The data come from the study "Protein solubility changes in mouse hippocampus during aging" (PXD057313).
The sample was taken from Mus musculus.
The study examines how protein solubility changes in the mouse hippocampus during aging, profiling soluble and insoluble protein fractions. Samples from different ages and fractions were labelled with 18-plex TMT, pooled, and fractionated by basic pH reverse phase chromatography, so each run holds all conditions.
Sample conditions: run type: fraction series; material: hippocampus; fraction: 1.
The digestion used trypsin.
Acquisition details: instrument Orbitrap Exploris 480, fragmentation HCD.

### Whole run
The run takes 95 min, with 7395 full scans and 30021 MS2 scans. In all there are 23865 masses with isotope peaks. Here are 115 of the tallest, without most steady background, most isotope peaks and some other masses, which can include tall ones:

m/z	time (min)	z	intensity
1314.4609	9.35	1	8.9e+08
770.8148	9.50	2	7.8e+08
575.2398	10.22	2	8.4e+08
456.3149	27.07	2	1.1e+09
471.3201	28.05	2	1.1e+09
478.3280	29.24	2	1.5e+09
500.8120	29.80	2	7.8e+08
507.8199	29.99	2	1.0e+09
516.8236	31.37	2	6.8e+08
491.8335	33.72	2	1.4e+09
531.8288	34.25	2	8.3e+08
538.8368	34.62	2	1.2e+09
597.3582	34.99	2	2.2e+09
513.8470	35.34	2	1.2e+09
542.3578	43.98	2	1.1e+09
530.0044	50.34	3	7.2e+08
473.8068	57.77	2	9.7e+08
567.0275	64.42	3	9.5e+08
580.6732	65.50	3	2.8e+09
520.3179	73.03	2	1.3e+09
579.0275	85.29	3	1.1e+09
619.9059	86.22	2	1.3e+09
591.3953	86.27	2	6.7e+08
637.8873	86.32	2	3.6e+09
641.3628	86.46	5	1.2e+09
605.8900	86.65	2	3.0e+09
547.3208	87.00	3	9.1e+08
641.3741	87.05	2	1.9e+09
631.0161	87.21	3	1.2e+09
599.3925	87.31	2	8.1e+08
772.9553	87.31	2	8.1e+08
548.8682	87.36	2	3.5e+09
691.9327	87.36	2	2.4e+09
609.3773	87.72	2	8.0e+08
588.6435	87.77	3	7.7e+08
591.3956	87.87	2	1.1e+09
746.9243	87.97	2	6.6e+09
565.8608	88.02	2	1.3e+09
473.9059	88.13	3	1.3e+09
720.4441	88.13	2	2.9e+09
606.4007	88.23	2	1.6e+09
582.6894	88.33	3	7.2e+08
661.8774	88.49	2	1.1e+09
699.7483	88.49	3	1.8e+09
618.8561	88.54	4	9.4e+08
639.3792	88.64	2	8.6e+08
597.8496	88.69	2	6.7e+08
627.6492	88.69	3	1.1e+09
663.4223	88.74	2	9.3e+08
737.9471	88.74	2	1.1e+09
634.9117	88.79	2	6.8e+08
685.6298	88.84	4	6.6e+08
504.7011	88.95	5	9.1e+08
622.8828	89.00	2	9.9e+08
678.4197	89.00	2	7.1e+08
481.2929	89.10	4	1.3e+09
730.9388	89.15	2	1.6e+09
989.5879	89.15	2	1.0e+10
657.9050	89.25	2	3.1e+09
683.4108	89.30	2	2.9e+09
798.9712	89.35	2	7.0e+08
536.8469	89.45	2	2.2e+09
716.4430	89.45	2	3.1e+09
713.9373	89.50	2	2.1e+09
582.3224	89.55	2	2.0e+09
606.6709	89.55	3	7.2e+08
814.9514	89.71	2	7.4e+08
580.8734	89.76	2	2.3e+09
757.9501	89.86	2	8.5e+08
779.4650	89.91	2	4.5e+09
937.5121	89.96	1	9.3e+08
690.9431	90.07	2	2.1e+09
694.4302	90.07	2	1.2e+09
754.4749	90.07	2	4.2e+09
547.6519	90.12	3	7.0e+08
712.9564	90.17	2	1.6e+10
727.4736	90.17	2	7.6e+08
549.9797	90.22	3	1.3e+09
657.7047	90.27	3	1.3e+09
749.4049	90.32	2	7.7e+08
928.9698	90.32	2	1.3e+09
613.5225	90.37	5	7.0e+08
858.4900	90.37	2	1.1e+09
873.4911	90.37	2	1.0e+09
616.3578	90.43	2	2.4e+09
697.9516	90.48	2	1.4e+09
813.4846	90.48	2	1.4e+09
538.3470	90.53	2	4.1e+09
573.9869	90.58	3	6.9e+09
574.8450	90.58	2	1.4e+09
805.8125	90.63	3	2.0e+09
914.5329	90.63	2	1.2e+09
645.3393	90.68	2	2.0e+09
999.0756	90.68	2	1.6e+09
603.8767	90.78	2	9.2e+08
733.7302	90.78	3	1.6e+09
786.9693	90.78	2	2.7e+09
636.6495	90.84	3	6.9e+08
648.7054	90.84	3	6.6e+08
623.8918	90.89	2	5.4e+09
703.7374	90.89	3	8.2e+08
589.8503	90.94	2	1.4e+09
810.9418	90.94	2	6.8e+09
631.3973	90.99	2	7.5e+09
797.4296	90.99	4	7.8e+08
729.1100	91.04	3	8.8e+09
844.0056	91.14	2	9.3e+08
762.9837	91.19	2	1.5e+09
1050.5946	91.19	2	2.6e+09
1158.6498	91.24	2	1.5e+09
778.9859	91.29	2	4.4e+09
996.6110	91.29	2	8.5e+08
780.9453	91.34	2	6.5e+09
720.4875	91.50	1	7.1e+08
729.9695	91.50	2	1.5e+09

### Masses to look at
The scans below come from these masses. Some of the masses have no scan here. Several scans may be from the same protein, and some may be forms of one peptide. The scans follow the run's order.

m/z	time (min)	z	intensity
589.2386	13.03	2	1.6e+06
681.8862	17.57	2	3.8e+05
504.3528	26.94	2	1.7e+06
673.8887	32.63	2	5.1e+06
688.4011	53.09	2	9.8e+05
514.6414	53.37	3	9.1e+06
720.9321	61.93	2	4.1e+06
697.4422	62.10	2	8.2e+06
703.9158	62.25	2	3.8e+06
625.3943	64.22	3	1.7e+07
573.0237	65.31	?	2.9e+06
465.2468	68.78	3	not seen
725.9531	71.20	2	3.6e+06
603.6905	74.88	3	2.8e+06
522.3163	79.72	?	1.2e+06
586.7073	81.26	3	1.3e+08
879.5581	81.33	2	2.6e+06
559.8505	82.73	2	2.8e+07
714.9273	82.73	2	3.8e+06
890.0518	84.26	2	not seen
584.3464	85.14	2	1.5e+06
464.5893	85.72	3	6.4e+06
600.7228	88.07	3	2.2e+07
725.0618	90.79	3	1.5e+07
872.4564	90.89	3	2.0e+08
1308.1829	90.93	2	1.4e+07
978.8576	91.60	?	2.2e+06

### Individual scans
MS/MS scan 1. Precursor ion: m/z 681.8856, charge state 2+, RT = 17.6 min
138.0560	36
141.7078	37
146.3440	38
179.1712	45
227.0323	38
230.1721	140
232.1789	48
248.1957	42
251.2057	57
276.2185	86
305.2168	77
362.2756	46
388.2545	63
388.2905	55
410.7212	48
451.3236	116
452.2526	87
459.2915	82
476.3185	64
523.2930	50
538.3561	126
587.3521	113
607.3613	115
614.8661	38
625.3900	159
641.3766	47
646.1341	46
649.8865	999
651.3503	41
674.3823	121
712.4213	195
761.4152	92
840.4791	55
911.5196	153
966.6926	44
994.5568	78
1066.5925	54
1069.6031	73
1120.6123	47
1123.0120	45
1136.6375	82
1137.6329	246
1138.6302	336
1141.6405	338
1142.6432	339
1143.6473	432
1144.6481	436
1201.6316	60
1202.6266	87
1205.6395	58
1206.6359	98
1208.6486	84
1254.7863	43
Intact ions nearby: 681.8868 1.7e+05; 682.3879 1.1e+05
Interpreted peaks: 451.3236 (y1+), 538.3561 (y2+), 625.3900 (y3+), 712.4213 (y4+), 840.4791 (y5+), 911.5196 (y6+), 452.2526 (b1+), 523.2930 (b2+), 651.3503 (b3+), 459.2915 (b2-CH4SO+), 587.3521 (b3-CH4SO+), 674.3823 (b4-CH4SO+), 761.4152 (b5-CH4SO+), 649.8865 (prec-CH4SO++), 305.2168 (tag ion)
Candidates:
1. [+304.2071]-M[+15.9949]AQSSSK[+304.2071]: almost certain, 99%

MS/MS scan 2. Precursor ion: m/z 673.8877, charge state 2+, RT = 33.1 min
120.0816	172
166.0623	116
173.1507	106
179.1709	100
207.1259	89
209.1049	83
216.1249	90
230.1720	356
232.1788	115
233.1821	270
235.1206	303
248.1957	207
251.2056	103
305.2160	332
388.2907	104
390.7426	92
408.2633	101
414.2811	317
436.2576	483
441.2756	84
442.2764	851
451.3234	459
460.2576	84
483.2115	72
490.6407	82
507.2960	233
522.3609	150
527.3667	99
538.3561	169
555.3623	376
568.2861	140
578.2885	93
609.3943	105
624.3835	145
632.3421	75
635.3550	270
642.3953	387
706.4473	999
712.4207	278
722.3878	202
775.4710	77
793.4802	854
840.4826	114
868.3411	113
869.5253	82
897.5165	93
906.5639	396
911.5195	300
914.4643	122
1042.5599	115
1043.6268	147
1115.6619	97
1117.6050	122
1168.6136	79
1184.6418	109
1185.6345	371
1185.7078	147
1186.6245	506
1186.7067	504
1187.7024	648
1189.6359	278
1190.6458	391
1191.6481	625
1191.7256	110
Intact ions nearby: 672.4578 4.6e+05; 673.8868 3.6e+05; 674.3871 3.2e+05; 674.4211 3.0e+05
Against scan 1, this peptide measures about 16.00 Da lighter. The peaks in common include scan 1's y1+, y2+, y4+, y5+ and y6+. Moved by the same mass: that scan's b1+ to 436.2576, b2+ to 507.2960, b3+ to 635.3550.
Interpreted peaks: 451.3234 (y1+), 538.3561 (y2+), 712.4207 (y4+), 840.4826 (y5+), 911.5195 (y6+), 436.2576 (b1+), 507.2960 (b2+), 635.3550 (b3+), 722.3878 (b4+), 408.2633 (a1+), 305.2160 (tag ion)
Candidates:
1. [+304.2071]-MAQSSSK[+304.2071]: almost certain, 99%

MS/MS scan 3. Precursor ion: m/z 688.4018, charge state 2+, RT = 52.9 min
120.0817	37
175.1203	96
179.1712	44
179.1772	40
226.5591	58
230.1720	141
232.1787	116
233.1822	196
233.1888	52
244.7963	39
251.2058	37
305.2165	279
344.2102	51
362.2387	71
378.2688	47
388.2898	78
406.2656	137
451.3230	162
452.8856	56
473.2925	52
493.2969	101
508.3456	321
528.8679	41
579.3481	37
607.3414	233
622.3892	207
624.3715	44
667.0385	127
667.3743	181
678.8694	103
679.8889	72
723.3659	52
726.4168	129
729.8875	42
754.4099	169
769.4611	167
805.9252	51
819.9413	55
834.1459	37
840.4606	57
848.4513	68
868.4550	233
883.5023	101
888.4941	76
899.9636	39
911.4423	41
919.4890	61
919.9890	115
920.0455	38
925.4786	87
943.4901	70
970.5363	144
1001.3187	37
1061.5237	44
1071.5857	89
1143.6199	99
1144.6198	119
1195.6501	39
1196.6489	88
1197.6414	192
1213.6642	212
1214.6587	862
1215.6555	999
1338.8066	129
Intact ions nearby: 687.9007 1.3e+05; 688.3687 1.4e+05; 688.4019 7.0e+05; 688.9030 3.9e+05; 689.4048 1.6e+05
Interpreted peaks: 451.3230 (y1+), 508.3456 (y2+), 622.3892 (y3+), 769.4611 (y4+), 883.5023 (y5+), 970.5363 (y6+), 406.2656 (b1+), 493.2969 (b2+), 607.3414 (b3+), 754.4099 (b4+), 868.4550 (b5+), 925.4786 (b6+), 378.2688 (a1+), 579.3481 (a3+), 726.4168 (a4+), 840.4606 (a5+), 679.8889 (prec-NH3++), 120.0817 (imm F), 305.2165 (tag ion)
Candidates:
1. [+304.2071]-TSNFNGK[+304.2071]: almost certain, 99%

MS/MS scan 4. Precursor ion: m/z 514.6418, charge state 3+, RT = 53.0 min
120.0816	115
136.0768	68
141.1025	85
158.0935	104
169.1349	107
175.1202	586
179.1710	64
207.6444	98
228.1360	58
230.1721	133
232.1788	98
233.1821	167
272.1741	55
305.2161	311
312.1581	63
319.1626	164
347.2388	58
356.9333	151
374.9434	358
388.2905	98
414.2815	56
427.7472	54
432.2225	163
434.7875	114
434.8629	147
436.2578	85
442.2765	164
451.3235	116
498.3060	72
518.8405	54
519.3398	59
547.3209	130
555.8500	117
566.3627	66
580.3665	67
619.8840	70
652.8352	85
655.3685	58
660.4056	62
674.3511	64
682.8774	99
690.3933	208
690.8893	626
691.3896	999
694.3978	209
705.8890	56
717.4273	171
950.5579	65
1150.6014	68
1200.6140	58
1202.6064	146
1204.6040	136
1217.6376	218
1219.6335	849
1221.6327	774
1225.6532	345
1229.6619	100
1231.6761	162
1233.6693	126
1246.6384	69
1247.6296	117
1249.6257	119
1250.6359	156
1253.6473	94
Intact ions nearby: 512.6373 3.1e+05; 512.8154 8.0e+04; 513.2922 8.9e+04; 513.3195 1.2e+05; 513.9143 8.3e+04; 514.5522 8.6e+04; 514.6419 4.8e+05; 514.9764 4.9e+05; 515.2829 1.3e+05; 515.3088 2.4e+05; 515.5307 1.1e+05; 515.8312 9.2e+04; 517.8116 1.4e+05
Interpreted peaks: 175.1202 (y1+), 432.2225 (y3+), 674.3511 (y5+), 436.2578 (b1+), 434.7875 (b2++), 555.8500 (b4++), 619.8840 (b5++), 158.0935 (y1-NH3+), 305.2161 (tag ion)
Candidates:
1. [+304.2071]-MK[+304.2071]LEQER: highly likely, 90%

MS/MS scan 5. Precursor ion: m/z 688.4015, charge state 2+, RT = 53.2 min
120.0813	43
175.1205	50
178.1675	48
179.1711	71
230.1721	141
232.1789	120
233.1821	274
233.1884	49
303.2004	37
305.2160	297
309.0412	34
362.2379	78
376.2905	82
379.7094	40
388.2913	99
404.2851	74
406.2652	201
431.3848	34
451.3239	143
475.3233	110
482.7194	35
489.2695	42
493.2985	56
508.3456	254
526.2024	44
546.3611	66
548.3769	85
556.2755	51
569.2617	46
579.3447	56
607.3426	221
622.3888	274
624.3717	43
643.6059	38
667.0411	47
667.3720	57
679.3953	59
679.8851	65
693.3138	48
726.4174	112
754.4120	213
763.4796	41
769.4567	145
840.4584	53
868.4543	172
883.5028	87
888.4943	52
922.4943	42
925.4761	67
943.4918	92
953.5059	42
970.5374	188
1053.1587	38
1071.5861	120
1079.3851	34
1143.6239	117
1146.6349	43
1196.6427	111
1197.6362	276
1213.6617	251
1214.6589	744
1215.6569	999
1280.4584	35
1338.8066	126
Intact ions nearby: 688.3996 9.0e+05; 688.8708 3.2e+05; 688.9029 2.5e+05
The same precursor as scan 3 and at about the same time. The peaks in common include scan 3's b5+, b6+, y1+, y2+, y3+, y4+, y5+ and y6+.
Interpreted peaks: 451.3239 (y1+), 508.3456 (y2+), 622.3888 (y3+), 769.4567 (y4+), 883.5028 (y5+), 970.5374 (y6+), 406.2652 (b1+), 493.2985 (b2+), 607.3426 (b3+), 754.4120 (b4+), 868.4543 (b5+), 925.4761 (b6+), 953.5059 (y6-NH3+), 579.3447 (a3+), 726.4174 (a4+), 840.4584 (a5+), 679.3953 (prec-H2O++), 679.8851 (prec-NH3++), 120.0813 (imm F), 305.2160 (tag ion)
Candidates:
1. [+304.2071]-TSNFNGK[+304.2071]: almost certain, 99%

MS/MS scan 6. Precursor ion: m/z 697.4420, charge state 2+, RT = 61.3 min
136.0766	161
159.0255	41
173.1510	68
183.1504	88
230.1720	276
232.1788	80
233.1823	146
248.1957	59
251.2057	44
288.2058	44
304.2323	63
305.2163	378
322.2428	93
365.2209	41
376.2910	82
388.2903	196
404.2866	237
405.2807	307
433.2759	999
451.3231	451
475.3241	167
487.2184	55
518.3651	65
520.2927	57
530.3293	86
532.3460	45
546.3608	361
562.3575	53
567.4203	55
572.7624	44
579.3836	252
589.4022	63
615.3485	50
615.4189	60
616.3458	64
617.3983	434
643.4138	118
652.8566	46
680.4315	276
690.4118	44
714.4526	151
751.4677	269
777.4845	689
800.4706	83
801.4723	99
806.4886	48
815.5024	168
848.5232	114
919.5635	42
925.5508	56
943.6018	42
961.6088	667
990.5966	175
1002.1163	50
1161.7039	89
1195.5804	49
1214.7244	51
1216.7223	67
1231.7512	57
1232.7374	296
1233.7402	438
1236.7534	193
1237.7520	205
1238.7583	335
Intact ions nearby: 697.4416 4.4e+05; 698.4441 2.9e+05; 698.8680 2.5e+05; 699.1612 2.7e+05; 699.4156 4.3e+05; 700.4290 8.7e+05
Interpreted peaks: 451.3231 (y1+), 579.3836 (y2+), 680.4315 (y3+), 777.4845 (y4+), 848.5232 (y5+), 919.5635 (y6+), 990.5966 (y7+), 404.2866 (b1+), 475.3241 (b2+), 546.3608 (b3+), 617.3983 (b4+), 714.4526 (b5+), 815.5024 (b6+), 562.3575 (y2-NH3+), 925.5508 (b7-H2O+), 376.2910 (a1+), 518.3651 (a3+), 589.4022 (a4+), 305.2163 (tag ion)
Candidates:
1. [+304.2071]-VAAAPTQK[+304.2071]: almost certain, 99%

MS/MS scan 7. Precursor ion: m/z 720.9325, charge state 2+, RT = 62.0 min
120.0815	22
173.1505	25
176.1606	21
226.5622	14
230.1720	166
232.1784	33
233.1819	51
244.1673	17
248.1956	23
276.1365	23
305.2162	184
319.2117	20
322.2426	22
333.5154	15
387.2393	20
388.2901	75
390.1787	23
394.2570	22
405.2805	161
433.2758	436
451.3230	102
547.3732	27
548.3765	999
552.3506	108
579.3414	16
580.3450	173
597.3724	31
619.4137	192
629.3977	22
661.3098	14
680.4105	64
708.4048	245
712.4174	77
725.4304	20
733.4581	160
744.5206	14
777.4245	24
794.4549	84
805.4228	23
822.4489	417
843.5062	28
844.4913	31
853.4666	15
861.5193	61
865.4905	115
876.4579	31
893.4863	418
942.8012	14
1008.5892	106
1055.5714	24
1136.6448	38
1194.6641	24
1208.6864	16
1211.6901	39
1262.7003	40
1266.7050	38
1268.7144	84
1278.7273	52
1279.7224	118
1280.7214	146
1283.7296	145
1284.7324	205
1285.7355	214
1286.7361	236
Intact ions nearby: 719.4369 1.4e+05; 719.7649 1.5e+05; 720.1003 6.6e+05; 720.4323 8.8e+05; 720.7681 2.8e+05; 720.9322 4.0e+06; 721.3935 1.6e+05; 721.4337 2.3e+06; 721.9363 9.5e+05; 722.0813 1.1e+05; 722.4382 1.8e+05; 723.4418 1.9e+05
Interpreted peaks: 451.3230 (y1+), 548.3765 (y2+), 619.4137 (y3+), 733.4581 (y4+), 861.5193 (y5+), 1008.5892 (y6+), 433.2758 (b1+), 580.3450 (b2+), 708.4048 (b3+), 822.4489 (b4+), 893.4863 (b5+), 844.4913 (y5-NH3+), 805.4228 (b4-NH3+), 876.4579 (b5-NH3+), 405.2805 (a1+), 552.3506 (a2+), 680.4105 (a3+), 794.4549 (a4+), 865.4905 (a5+), 712.4174 (prec-NH3++), 276.1365 (int FQ), 390.1787 (int FQN), 120.0815 (imm F), 305.2162 (tag ion)
Candidates:
1. [+304.2071]-QFQNAPK[+304.2071]: almost certain, 99%

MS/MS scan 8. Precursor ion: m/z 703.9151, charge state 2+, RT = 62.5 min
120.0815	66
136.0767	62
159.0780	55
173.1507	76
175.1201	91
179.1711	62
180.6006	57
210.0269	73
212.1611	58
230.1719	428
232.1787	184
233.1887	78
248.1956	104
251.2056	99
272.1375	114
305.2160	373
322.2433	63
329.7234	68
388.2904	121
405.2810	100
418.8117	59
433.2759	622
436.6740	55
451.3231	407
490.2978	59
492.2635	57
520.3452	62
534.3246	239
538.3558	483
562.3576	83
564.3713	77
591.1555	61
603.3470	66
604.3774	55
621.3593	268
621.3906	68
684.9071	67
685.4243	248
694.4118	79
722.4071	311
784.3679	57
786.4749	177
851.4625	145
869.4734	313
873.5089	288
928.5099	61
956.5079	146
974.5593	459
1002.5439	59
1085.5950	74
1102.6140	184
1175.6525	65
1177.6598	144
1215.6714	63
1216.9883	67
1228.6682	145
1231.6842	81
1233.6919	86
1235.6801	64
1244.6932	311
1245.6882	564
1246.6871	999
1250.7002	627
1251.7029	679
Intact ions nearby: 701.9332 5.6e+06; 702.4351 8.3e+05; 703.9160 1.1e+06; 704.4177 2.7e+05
Interpreted peaks: 451.3231 (y1+), 538.3558 (y2+), 685.4243 (y3+), 786.4749 (y4+), 873.5089 (y5+), 974.5593 (y6+), 433.2759 (b1+), 534.3246 (b2+), 621.3593 (b3+), 722.4071 (b4+), 869.4734 (b5+), 956.5079 (b6+), 520.3452 (y2-H2O+), 603.3470 (b3-H2O+), 851.4625 (b5-H2O+), 405.2810 (a1+), 694.4118 (a4+), 928.5099 (a6+), 120.0815 (imm F), 305.2160 (tag ion)
Candidates:
1. [+304.2071]-QTSTFSK[+304.2071]: almost certain, 99%

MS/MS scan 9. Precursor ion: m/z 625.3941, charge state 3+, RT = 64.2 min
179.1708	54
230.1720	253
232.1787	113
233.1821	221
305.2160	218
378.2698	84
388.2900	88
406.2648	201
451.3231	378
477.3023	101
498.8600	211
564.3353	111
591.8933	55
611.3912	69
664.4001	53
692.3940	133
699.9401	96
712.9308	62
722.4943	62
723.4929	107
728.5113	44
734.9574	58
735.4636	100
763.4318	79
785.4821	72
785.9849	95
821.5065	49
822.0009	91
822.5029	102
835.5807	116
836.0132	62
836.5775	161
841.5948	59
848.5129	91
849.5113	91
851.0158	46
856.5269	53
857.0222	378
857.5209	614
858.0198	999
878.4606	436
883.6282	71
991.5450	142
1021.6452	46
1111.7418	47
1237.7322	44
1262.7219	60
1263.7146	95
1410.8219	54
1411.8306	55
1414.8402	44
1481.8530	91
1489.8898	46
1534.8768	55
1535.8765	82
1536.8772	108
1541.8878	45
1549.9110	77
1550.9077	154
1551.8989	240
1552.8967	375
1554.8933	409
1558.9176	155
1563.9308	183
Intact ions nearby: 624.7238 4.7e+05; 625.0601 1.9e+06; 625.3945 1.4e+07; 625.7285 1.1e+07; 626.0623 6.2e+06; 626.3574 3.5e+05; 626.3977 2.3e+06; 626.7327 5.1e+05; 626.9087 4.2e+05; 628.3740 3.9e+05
Interpreted peaks: 451.3231 (y1+), 883.6282 (y2+), 498.8600 (y3++), 1111.7418 (y4+), 591.8933 (y5++), 734.9574 (y8++), 406.2648 (b1+), 477.3023 (b2+), 564.3353 (b3+), 692.3940 (b4+), 763.4318 (b5+), 878.4606 (b6+), 991.5450 (b7+), 378.2698 (a1+), 664.4001 (a4+), 305.2160 (tag ion), 735.4636 (y8++ isotope)
Candidates:
1. [+304.2071]-TASQADIK[+304.2071]K[+304.2071]: almost certain, 99%

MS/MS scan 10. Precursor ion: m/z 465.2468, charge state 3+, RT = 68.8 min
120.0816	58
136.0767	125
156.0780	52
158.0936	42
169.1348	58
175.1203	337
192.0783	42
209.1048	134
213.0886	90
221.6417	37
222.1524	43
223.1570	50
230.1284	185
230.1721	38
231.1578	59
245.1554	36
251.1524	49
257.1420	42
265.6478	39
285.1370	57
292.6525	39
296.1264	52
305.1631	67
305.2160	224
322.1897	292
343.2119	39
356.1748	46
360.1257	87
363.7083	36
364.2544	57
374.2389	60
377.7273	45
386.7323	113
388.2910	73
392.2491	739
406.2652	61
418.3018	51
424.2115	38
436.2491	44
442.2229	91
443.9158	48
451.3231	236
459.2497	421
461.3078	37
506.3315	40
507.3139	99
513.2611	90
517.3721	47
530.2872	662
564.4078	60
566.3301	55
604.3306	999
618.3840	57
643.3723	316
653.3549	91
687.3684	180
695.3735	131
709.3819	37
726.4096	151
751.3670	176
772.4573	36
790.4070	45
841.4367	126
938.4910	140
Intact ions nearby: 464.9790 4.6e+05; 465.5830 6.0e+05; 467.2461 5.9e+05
Interpreted peaks: 175.1203 (y1+), 322.1897 (y2+), 459.2497 (y3+), 230.1284 (y3++), 530.2872 (y4+), 265.6478 (y4++), 643.3723 (y5+), 790.4070 (y6+), 392.2491 (b1+), 604.3306 (b3+), 751.3670 (b4+), 158.0936 (y1-NH3+), 305.1631 (y2-NH3+), 442.2229 (y3-NH3+), 513.2611 (y4-NH3+), 726.4096 (y6-CH4SO+), 841.4367 (y7-CH4SO+), 938.4910 (y8-CH4SO+), 687.3684 (b4-CH4SO+), 364.2544 (a1+), 461.3078 (a2+), 443.9158 (prec-CH4SO+++), 209.1048 (int AH), 213.0886 (int PD), 257.1420 (int HF-CO), 285.1370 (int HF), 356.1748 (int AHF), 360.1257 (int PDM[+15.9949]), 120.0816 (imm F), 305.2160 (tag ion)
Candidates:
1. [+304.2071]-SPDM[+15.9949]LAHFR: almost certain, 99%

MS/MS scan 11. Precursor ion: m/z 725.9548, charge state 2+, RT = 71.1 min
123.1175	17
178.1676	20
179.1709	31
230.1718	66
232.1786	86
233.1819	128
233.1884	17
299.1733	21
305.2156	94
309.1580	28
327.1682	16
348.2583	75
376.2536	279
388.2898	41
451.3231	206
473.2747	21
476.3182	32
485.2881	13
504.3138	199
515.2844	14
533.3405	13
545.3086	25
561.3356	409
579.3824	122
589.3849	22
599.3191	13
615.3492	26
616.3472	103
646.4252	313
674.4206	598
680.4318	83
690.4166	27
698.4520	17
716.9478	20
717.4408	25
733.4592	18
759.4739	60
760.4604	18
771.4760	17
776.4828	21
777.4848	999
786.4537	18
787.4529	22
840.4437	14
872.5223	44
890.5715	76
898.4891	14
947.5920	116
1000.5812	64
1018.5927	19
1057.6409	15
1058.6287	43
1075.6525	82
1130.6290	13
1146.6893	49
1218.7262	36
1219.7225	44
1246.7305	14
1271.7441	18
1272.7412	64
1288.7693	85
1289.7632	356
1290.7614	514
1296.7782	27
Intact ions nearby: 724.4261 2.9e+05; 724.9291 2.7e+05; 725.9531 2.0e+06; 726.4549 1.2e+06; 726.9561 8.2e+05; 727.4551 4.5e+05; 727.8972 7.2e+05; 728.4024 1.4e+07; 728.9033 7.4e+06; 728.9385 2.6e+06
Interpreted peaks: 451.3231 (y1+), 579.3824 (y2+), 680.4318 (y3+), 777.4848 (y4+), 890.5715 (y5+), 947.5920 (y6+), 1075.6525 (y7+), 376.2536 (b1+), 504.3138 (b2+), 561.3356 (b3+), 674.4206 (b4+), 771.4760 (b5+), 872.5223 (b6+), 1000.5812 (b7+), 759.4739 (y4-H2O+), 760.4604 (y4-NH3+), 1057.6409 (y7-H2O+), 1058.6287 (y7-NH3+), 348.2583 (a1+), 476.3182 (a2+), 533.3405 (a3+), 646.4252 (a4+), 716.9478 (prec-H2O++), 717.4408 (prec-NH3++), 299.1733 (int QGL), 309.1580 (int PTQ-H2O), 327.1682 (int PTQ), 305.2156 (tag ion)
Candidates:
1. [+304.2071]-AQGLPTQK[+304.2071]: almost certain, 99%

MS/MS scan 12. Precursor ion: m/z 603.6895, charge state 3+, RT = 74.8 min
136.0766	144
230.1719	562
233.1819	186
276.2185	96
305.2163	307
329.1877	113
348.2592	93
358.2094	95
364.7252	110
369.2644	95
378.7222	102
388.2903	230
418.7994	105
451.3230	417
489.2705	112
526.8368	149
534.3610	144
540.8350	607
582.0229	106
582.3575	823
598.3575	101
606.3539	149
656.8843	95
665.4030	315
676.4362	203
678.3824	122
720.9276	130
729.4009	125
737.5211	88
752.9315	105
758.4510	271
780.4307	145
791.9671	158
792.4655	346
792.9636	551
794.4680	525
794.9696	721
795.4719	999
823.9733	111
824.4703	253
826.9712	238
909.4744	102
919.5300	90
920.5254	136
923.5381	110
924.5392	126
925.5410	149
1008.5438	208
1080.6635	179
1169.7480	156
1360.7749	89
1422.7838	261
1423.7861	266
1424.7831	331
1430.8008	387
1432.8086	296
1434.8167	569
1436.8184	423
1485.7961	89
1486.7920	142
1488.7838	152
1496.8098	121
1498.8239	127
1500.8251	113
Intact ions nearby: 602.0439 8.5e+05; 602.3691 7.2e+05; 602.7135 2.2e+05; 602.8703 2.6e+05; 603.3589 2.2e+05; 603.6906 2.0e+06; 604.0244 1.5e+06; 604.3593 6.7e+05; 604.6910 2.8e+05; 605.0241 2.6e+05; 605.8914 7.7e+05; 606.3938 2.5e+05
Interpreted peaks: 451.3230 (y1+), 598.3575 (y2+), 729.4009 (y3+), 737.5211 (b1+), 369.2644 (b1++), 418.7994 (b2++), 1080.6635 (b4+), 540.8350 (b4++), 606.3539 (b5++), 534.3610 (y2-CH4SO+), 665.4030 (y3-CH4SO+), 780.4307 (y4-CH4SO+), 909.4744 (y5-CH4SO+), 1008.5438 (y6-CH4SO+), 582.3575 (prec-CH4SO+++), 305.2163 (tag ion)
Candidates:
1. [+304.2071]-K[+304.2071]VEDMM[+15.9949]K[+304.2071]: more likely than not, 80%
2. [+304.2071]-K[+304.2071]VEDM[+15.9949]MK[+304.2071]: less likely, 10%
Localization is not certain.

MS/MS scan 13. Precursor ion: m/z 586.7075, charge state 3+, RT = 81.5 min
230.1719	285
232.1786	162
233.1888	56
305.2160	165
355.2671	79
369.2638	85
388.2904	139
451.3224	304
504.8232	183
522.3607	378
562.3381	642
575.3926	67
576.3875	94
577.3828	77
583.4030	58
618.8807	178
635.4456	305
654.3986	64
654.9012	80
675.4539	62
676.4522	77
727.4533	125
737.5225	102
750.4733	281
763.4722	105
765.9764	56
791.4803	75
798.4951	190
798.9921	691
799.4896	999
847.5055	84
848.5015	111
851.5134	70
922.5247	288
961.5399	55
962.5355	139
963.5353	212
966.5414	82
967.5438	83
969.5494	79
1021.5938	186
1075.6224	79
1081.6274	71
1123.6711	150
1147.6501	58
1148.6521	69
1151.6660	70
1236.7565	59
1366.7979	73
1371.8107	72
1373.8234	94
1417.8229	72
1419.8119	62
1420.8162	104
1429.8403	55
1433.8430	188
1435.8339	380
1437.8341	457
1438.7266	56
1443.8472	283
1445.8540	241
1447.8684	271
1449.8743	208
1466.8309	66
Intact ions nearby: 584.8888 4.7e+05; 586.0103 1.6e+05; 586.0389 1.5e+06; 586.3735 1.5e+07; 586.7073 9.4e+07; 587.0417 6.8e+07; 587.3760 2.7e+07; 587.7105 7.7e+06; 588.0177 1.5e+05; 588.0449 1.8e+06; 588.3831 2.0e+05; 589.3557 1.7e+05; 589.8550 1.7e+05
Interpreted peaks: 451.3224 (y1+), 522.3607 (y2+), 635.4456 (y3+), 750.4733 (y4+), 922.5247 (y6+), 1021.5938 (y7+), 737.5225 (b1+), 369.2638 (b1++), 504.8232 (b4++), 1123.6711 (b5+), 562.3381 (b5++), 1236.7565 (b6+), 618.8807 (b6++), 654.3986 (b7++), 305.2160 (tag ion), 654.9012 (b7++ isotope)
Candidates:
1. [+304.2071]-K[+304.2071]VGDDIAK[+304.2071]: almost certain, 99%

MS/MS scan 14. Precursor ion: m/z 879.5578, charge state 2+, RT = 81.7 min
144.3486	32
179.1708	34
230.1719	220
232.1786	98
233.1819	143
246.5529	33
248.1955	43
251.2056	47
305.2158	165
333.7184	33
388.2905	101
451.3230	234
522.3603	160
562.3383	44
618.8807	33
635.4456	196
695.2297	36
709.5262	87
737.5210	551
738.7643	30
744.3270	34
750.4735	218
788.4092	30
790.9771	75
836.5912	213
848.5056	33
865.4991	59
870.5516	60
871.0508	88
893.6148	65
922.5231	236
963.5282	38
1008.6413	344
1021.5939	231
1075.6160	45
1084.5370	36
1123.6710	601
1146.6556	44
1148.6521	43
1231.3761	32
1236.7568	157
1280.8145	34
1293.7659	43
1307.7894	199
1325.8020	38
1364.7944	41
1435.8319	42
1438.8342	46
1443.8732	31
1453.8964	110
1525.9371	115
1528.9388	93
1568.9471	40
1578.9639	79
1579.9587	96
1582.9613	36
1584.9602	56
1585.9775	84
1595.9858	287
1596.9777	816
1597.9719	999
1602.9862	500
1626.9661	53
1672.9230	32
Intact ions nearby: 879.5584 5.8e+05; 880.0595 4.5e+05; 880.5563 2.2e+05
Same neutral mass as scan 13, at another charge and at about the same time. The peaks in common include scan 13's b6+, b6++, y1+, y2+, y3+, y4+, y6+ and y7+.
Interpreted peaks: 451.3230 (y1+), 522.3603 (y2+), 635.4456 (y3+), 750.4735 (y4+), 865.4991 (y5+), 922.5231 (y6+), 1021.5939 (y7+), 737.5210 (b1+), 836.5912 (b2+), 893.6148 (b3+), 1008.6413 (b4+), 1123.6710 (b5+), 562.3383 (b5++), 1236.7568 (b6+), 618.8807 (b6++), 1307.7894 (b7+), 709.5262 (a1+), 870.5516 (prec-H2O++), 871.0508 (prec-NH3++), 305.2158 (tag ion)
Candidates:
1. [+304.2071]-K[+304.2071]VGDDIAK[+304.2071]: almost certain, 99%

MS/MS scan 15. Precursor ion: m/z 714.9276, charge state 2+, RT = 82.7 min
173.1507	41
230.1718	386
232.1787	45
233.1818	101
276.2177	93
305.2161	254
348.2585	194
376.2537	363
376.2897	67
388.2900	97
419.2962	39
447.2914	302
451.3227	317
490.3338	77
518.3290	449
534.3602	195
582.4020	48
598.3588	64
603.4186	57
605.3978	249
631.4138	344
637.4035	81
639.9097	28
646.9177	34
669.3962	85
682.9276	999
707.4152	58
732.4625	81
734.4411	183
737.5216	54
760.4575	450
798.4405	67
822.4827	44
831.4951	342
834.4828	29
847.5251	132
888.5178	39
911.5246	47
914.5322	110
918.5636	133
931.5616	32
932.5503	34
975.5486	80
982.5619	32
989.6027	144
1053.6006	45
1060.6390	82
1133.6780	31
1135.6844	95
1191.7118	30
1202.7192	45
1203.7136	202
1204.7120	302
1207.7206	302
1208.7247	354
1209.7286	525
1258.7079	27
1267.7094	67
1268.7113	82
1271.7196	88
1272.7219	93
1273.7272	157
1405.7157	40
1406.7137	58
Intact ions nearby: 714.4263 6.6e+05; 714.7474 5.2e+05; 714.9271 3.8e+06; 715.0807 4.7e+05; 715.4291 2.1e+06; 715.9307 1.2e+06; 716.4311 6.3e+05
Interpreted peaks: 451.3227 (y1+), 598.3588 (y2+), 669.3962 (y3+), 798.4405 (y4+), 911.5246 (y5+), 982.5619 (y6+), 1053.6006 (y7+), 376.2537 (b1+), 447.2914 (b2+), 518.3290 (b3+), 631.4138 (b4+), 760.4575 (b5+), 831.4951 (b6+), 534.3602 (y2-CH4SO+), 605.3978 (y3-CH4SO+), 734.4411 (y4-CH4SO+), 847.5251 (y5-CH4SO+), 918.5636 (y6-CH4SO+), 989.6027 (y7-CH4SO+), 914.5322 (b7-CH4SO+), 348.2585 (a1+), 419.2962 (a2+), 490.3338 (a3+), 603.4186 (a4+), 732.4625 (a5+), 682.9276 (prec-CH4SO++), 305.2161 (tag ion)
Candidates:
1. [+304.2071]-AAALEAM[+15.9949]K[+304.2071]: almost certain, 99%

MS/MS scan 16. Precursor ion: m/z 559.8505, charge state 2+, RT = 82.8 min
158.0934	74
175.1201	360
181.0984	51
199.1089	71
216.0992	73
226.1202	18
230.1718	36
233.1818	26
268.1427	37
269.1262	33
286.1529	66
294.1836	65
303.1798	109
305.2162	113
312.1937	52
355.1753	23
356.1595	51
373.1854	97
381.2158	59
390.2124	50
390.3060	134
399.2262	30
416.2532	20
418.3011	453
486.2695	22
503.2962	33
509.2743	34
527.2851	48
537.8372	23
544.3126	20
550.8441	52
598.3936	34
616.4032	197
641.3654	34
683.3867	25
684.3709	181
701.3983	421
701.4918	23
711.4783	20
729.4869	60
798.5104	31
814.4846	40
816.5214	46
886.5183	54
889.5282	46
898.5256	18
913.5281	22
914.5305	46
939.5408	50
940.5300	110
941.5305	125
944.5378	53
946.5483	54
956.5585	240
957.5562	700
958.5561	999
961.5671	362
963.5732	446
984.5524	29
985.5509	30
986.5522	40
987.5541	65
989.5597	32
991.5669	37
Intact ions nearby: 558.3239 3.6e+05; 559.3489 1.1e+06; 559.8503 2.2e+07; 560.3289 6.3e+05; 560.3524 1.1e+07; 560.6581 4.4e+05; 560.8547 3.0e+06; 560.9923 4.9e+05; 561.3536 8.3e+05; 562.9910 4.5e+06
Interpreted peaks: 175.1201 (y1+), 303.1798 (y2+), 390.2124 (y3+), 503.2962 (y4+), 701.3983 (y6+), 418.3011 (b1+), 616.4032 (b3+), 729.4869 (b4+), 816.5214 (b5+), 158.0934 (y1-NH3+), 286.1529 (y2-NH3+), 373.1854 (y3-NH3+), 486.2695 (y4-NH3+), 683.3867 (y6-H2O+), 684.3709 (y6-NH3+), 598.3936 (b3-H2O+), 711.4783 (b4-H2O+), 798.5104 (b5-H2O+), 390.3060 (a1+), 701.4918 (a4+), 550.8441 (prec-H2O++), 294.1836 (int PTI-H2O), 312.1937 (int PTI), 399.2262 (int PTIS), 527.2851 (int PTISQ), 305.2162 (tag ion)
Candidates:
1. [+304.2071]-LPTISQR: almost certain, 99%

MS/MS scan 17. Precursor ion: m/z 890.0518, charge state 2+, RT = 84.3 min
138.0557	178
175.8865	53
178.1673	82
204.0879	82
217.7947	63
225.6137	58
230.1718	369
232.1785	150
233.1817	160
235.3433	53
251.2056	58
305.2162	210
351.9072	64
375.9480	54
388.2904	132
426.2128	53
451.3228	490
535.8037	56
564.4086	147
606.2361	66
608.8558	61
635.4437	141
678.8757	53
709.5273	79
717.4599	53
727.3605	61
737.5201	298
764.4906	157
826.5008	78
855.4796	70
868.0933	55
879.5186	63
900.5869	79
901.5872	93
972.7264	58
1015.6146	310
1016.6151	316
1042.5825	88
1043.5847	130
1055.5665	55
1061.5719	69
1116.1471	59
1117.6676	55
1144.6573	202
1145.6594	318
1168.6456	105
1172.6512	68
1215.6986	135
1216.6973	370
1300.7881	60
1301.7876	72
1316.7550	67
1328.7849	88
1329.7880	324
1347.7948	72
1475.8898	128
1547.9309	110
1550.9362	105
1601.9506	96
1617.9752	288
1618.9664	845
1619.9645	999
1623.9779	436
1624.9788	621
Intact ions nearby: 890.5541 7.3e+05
Interpreted peaks: 451.3228 (y1+), 564.4086 (y2+), 635.4437 (y3+), 764.4906 (y4+), 879.5186 (y5+), 1042.5825 (y6+), 737.5201 (b1+), 900.5869 (b2+), 1015.6146 (b3+), 1144.6573 (b4+), 1215.6986 (b5+), 1328.7849 (b6+), 709.5273 (a1+), 1300.7881 (a6+), 305.2162 (tag ion), 1016.6151 (b3+ isotope), 1301.7876 (a6+ isotope)
Candidates:
1. [+304.2071]-K[+304.2071]YDEAIK[+304.2071]: almost certain, 99%

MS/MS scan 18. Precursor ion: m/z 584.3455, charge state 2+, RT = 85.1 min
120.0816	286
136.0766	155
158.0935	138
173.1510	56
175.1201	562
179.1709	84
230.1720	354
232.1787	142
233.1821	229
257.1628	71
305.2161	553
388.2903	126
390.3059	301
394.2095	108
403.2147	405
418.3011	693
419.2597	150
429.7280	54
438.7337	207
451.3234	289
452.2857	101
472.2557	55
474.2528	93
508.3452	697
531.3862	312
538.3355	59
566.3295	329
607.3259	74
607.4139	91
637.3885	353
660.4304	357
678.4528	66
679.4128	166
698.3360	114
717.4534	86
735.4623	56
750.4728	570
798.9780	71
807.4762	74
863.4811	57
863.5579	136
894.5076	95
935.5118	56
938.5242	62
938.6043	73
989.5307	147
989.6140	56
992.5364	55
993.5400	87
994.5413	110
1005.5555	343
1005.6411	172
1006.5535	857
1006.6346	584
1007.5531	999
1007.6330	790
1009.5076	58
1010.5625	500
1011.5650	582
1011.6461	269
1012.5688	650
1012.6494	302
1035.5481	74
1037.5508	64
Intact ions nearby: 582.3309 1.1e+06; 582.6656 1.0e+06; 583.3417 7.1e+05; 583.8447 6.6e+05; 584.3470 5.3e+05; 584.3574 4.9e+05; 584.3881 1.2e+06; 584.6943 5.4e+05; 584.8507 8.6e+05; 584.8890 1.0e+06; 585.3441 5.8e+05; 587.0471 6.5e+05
Interpreted peaks: 175.1201 (y1+), 419.2597 (b1+), 566.3295 (b2+), 679.4128 (b3+), 807.4762 (b4+), 894.5076 (b5+), 158.0935 (y1-NH3+), 257.1628 (y2-NH3+), 472.2557 (y4-NH3+), 538.3355 (a2+), 120.0816 (imm F), 305.2161 (tag ion)
Candidates:
1. [+304.2071]-NFIQSVR: highly likely, 90%

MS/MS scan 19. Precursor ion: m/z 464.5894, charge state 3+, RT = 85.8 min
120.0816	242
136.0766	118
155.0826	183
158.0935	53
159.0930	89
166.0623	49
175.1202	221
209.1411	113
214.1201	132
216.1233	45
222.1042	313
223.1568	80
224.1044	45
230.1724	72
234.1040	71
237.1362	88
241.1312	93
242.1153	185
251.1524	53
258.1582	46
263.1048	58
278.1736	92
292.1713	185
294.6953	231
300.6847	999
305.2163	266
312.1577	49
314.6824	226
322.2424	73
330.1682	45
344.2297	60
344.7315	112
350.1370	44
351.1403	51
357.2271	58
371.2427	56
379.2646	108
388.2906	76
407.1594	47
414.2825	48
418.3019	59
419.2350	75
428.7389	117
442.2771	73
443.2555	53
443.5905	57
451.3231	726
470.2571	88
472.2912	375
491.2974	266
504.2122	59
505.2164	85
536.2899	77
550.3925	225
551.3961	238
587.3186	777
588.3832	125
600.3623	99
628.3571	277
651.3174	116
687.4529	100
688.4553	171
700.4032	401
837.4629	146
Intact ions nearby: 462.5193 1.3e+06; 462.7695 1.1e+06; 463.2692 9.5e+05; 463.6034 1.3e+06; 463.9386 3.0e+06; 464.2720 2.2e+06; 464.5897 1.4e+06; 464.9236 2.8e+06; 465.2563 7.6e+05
Interpreted peaks: 175.1202 (y1+), 536.2899 (y4+), 651.3174 (y5+), 491.2974 (b1+), 628.3571 (b2+), 314.6824 (b2++), 428.7389 (b4++), 158.0935 (y1-NH3+), 258.1582 (y2-CH4SO+), 371.2427 (y3-CH4SO+), 472.2912 (y4-CH4SO+), 587.3186 (y5-CH4SO+), 700.4032 (y6-CH4SO+), 837.4629 (y7-CH4SO+), 470.2571 (b5-H2O++), 600.3623 (a2+), 443.2555 (prec-CH4SO+++), 159.0930 (imm W), 305.2163 (tag ion), 443.5905 (prec-CH4SO+++ isotope)
Candidates:
1. [+304.2071]-WHIDTIM[+15.9949]R: almost certain, 99%

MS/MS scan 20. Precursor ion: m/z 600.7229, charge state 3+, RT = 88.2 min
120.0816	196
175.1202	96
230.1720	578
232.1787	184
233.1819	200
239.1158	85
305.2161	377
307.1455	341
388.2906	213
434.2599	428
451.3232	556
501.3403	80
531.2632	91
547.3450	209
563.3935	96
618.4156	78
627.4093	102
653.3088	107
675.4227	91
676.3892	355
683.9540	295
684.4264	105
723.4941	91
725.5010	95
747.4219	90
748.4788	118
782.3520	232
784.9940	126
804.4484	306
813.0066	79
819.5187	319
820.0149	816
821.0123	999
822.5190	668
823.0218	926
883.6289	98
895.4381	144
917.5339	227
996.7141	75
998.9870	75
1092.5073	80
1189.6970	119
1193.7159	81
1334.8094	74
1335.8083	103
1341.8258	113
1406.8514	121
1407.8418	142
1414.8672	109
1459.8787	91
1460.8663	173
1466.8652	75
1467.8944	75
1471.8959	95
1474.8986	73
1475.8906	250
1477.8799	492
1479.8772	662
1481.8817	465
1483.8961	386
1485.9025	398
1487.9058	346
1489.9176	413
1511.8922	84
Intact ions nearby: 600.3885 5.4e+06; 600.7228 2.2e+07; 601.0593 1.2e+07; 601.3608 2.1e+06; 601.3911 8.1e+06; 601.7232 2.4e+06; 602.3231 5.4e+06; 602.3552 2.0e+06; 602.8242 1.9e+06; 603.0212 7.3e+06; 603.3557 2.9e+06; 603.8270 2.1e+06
Interpreted peaks: 451.3232 (y1+), 883.6289 (y2+), 996.7141 (y3+), 627.4093 (y5++), 683.9540 (y6++), 434.2599 (b1+), 547.3450 (b2+), 676.3892 (b3+), 804.4484 (b4+), 917.5339 (b5+), 675.4227 (b6++), 305.2161 (tag ion)
Candidates:
1. [+304.2071]-ELEQLK[+304.2071]K[+304.2071]: highly likely, 90%

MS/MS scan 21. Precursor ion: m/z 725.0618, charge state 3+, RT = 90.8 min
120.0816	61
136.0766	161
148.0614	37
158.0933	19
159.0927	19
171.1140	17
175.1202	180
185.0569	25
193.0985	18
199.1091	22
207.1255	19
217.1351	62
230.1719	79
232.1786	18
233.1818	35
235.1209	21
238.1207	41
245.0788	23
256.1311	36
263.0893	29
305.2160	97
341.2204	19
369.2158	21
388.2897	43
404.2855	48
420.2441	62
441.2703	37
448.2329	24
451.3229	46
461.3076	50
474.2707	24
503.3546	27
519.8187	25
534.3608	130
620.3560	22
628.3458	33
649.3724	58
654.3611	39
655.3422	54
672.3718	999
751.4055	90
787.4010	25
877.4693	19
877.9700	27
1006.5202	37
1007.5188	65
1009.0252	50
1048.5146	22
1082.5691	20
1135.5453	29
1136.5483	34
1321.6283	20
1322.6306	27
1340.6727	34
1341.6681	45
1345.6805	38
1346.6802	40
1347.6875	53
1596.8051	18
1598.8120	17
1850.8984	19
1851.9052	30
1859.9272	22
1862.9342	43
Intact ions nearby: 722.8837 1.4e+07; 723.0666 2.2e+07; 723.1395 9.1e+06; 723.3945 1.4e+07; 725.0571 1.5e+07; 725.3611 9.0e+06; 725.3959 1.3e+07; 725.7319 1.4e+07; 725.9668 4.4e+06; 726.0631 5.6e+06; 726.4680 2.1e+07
Interpreted peaks: 175.1202 (y1+), 474.2707 (y4+), 672.3718 (y6+), 787.4010 (y7+), 1048.5146 (y9+), 1135.5453 (y10+), 1321.6283 (y11+), 877.4693 (y12++), 420.2441 (b1+), 519.8187 (b3++), 620.3560 (b5++), 751.4055 (b7++), 158.0933 (y1-NH3+), 654.3611 (y6-H2O+), 655.3422 (y6-NH3+), 171.1140 (int GL), 199.1091 (int PT), 238.1207 (int PTG-H2O), 256.1311 (int PTG), 369.2158 (int PTGL), 120.0816 (imm F), 159.0927 (imm W), 305.2160 (tag ion), 877.9700 (y12++ isotope), 1136.5483 (y10+ isotope), 1322.6306 (y11+ isotope)
Candidates:
1. [+304.2071]-DK[+304.2071]WSNFDPTGLER: almost certain, 99%

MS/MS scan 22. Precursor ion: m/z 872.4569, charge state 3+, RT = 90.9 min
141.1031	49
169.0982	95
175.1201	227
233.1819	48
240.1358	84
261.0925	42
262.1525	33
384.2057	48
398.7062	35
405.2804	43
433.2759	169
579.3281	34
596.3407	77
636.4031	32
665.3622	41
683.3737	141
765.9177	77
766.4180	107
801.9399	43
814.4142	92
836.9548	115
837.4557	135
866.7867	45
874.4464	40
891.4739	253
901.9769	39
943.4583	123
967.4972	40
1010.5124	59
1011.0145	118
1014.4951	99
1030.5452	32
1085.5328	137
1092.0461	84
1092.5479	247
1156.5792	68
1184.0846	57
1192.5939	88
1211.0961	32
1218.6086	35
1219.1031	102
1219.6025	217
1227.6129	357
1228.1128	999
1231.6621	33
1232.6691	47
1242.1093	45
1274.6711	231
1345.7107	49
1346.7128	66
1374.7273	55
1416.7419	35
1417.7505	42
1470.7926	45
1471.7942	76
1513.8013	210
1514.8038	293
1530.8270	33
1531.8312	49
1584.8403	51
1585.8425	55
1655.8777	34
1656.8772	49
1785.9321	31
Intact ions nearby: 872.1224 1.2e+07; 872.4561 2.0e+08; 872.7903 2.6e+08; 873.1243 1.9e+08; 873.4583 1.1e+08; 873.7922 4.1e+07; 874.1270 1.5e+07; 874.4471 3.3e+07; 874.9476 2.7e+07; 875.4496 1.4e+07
Interpreted peaks: 175.1201 (y1+), 262.1525 (y2+), 579.3281 (y5+), 891.4739 (y8+), 1530.8270 (y14+), 765.9177 (y14++), 836.9548 (y16++), 1010.5124 (y19++), 1092.0461 (y20++), 433.2759 (b1+), 596.3407 (b2+), 683.3737 (b3+), 814.4142 (b4+), 943.4583 (b5+), 1014.4951 (b6+), 1085.5328 (b7+), 874.4464 (y8-NH3+), 1030.5452 (y9-NH3+), 1274.6711 (y11-NH3+), 1345.7107 (y12-NH3+), 1416.7419 (y13-NH3+), 1513.8013 (y14-NH3+), 1584.8403 (y15-NH3+), 1655.8777 (y16-NH3+), 665.3622 (b3-H2O+), 405.2804 (a1+), 866.7867 (prec-NH3+++), 240.1358 (int AAP), 766.4180 (y14++ isotope), 837.4557 (y16++ isotope), 1011.0145 (y19++ isotope), 1346.7128 (y12-NH3+ isotope), 1417.7505 (y13-NH3+ isotope), 1514.8038 (y14-NH3+ isotope), 1531.8312 (y14+ isotope), 1585.8425 (y15-NH3+ isotope), 1656.8772 (y16-NH3+ isotope)
Candidates:
1. [+304.2071]-QYSMEAAPAAPFRPSQGFLSR: almost certain, 99%

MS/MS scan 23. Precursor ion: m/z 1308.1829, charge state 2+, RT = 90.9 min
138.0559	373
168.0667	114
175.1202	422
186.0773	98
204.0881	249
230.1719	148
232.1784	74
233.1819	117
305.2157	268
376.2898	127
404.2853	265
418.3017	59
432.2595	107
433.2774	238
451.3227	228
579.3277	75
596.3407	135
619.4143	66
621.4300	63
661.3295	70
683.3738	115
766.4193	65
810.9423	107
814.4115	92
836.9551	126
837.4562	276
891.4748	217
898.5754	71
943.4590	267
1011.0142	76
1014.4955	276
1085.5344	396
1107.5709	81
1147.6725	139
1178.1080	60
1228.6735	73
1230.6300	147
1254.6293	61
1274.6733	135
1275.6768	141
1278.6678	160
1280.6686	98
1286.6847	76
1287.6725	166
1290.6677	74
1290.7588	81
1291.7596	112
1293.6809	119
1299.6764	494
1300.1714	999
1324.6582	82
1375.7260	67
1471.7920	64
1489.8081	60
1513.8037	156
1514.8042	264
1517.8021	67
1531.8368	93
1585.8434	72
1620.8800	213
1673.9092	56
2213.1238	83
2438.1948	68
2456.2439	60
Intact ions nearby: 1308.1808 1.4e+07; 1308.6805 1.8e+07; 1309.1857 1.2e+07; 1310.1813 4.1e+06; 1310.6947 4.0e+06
The same neutral mass as scan 22, at another charge and at about the same time. Recurring here: scan 22's b4+, b5+, b6+, b7+, y1+, y5+, y8+ and y16++.
Interpreted peaks: 175.1202 (y1+), 579.3277 (y5+), 891.4748 (y8+), 836.9551 (y16++), 433.2774 (b1+), 596.3407 (b2+), 683.3738 (b3+), 814.4115 (b4+), 943.4590 (b5+), 1014.4955 (b6+), 1085.5344 (b7+), 1324.6582 (b10+), 1274.6733 (y11-NH3+), 1513.8037 (y14-NH3+), 1299.6764 (prec-NH3++), 305.2157 (tag ion), 1275.6768 (y11-NH3+ isotope), 1300.1714 (prec-NH3++ isotope), 1514.8042 (y14-NH3+ isotope)
Candidates:
1. [+304.2071]-QYSMEAAPAAPFRPSQGFLSR: almost certain, 99%

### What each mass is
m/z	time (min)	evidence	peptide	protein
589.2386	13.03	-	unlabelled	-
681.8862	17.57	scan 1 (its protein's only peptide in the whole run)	[+304.2071]-M[+15.9949]AQSSSK[+304.2071]	Cul1 (rests on one peptide)
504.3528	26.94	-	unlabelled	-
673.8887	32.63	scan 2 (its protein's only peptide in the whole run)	[+304.2071]-MAQSSSK[+304.2071]	Cul1 (rests on one peptide)
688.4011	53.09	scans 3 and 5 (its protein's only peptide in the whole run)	[+304.2071]-TSNFNGK[+304.2071]	Nemf (rests on one peptide)
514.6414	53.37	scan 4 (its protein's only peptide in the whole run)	[+304.2071]-MK[+304.2071]LEQER	Arglu1 (rests on one peptide)
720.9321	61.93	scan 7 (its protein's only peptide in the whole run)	[+304.2071]-QFQNAPK[+304.2071]	Cpne3 (rests on one peptide)
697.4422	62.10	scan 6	[+304.2071]-VAAAPTQK[+304.2071]	Nolc1
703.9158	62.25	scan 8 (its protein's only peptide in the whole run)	[+304.2071]-QTSTFSK[+304.2071]	Bcar1 (rests on one peptide)
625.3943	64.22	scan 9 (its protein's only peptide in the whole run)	[+304.2071]-TASQADIK[+304.2071]K[+304.2071]	Dnajc16 (rests on one peptide)
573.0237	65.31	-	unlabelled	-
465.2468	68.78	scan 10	[+304.2071]-SPDM[+15.9949]LAHFR	Ap1g1
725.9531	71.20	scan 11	[+304.2071]-AQGLPTQK[+304.2071]	Nolc1
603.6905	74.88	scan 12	[+304.2071]-K[+304.2071]VEDMM[+15.9949]K[+304.2071] (site uncertain)	Eef2
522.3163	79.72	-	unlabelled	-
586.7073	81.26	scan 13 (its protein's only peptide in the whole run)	[+304.2071]-K[+304.2071]VGDDIAK[+304.2071]	Rpl12 (rests on one peptide)
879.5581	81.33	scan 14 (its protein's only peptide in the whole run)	[+304.2071]-K[+304.2071]VGDDIAK[+304.2071]	Rpl12 (rests on one peptide)
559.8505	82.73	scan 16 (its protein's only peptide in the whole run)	[+304.2071]-LPTISQR	Tomm20 (rests on one peptide)
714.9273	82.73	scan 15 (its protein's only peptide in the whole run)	[+304.2071]-AAALEAM[+15.9949]K[+304.2071]	Stip1 (rests on one peptide)
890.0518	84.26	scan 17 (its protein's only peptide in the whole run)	[+304.2071]-K[+304.2071]YDEAIK[+304.2071]	Naa15 (or a close relative) (rests on one peptide)
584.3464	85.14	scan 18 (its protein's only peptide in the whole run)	[+304.2071]-NFIQSVR	Sap30l (rests on one peptide)
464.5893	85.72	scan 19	[+304.2071]-WHIDTIM[+15.9949]R	Ap1g1
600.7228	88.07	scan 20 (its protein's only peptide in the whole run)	[+304.2071]-ELEQLK[+304.2071]K[+304.2071]	Tbc1d2b (or a close relative) (rests on one peptide)
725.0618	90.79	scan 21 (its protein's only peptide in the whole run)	[+304.2071]-DK[+304.2071]WSNFDPTGLER	Atad3a (rests on one peptide)
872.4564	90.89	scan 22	[+304.2071]-QYSMEAAPAAPFRPSQGFLSR	Syngap1
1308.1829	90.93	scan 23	[+304.2071]-QYSMEAAPAAPFRPSQGFLSR	Syngap1
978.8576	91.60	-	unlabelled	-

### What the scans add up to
- Scans 6 and 11: 2 peptides of Nucleolar and coiled-body phosphoprotein 1 (Nolc1, E9Q5C9). These scans cover residues 100-107 and 265-272 of its 702 residues.
- Scans 10 and 19: 2 peptides of AP-1 complex subunit gamma-1 (Ap1g1, P22892). These scans cover residues 205-213 and 417-424 of its 822 residues.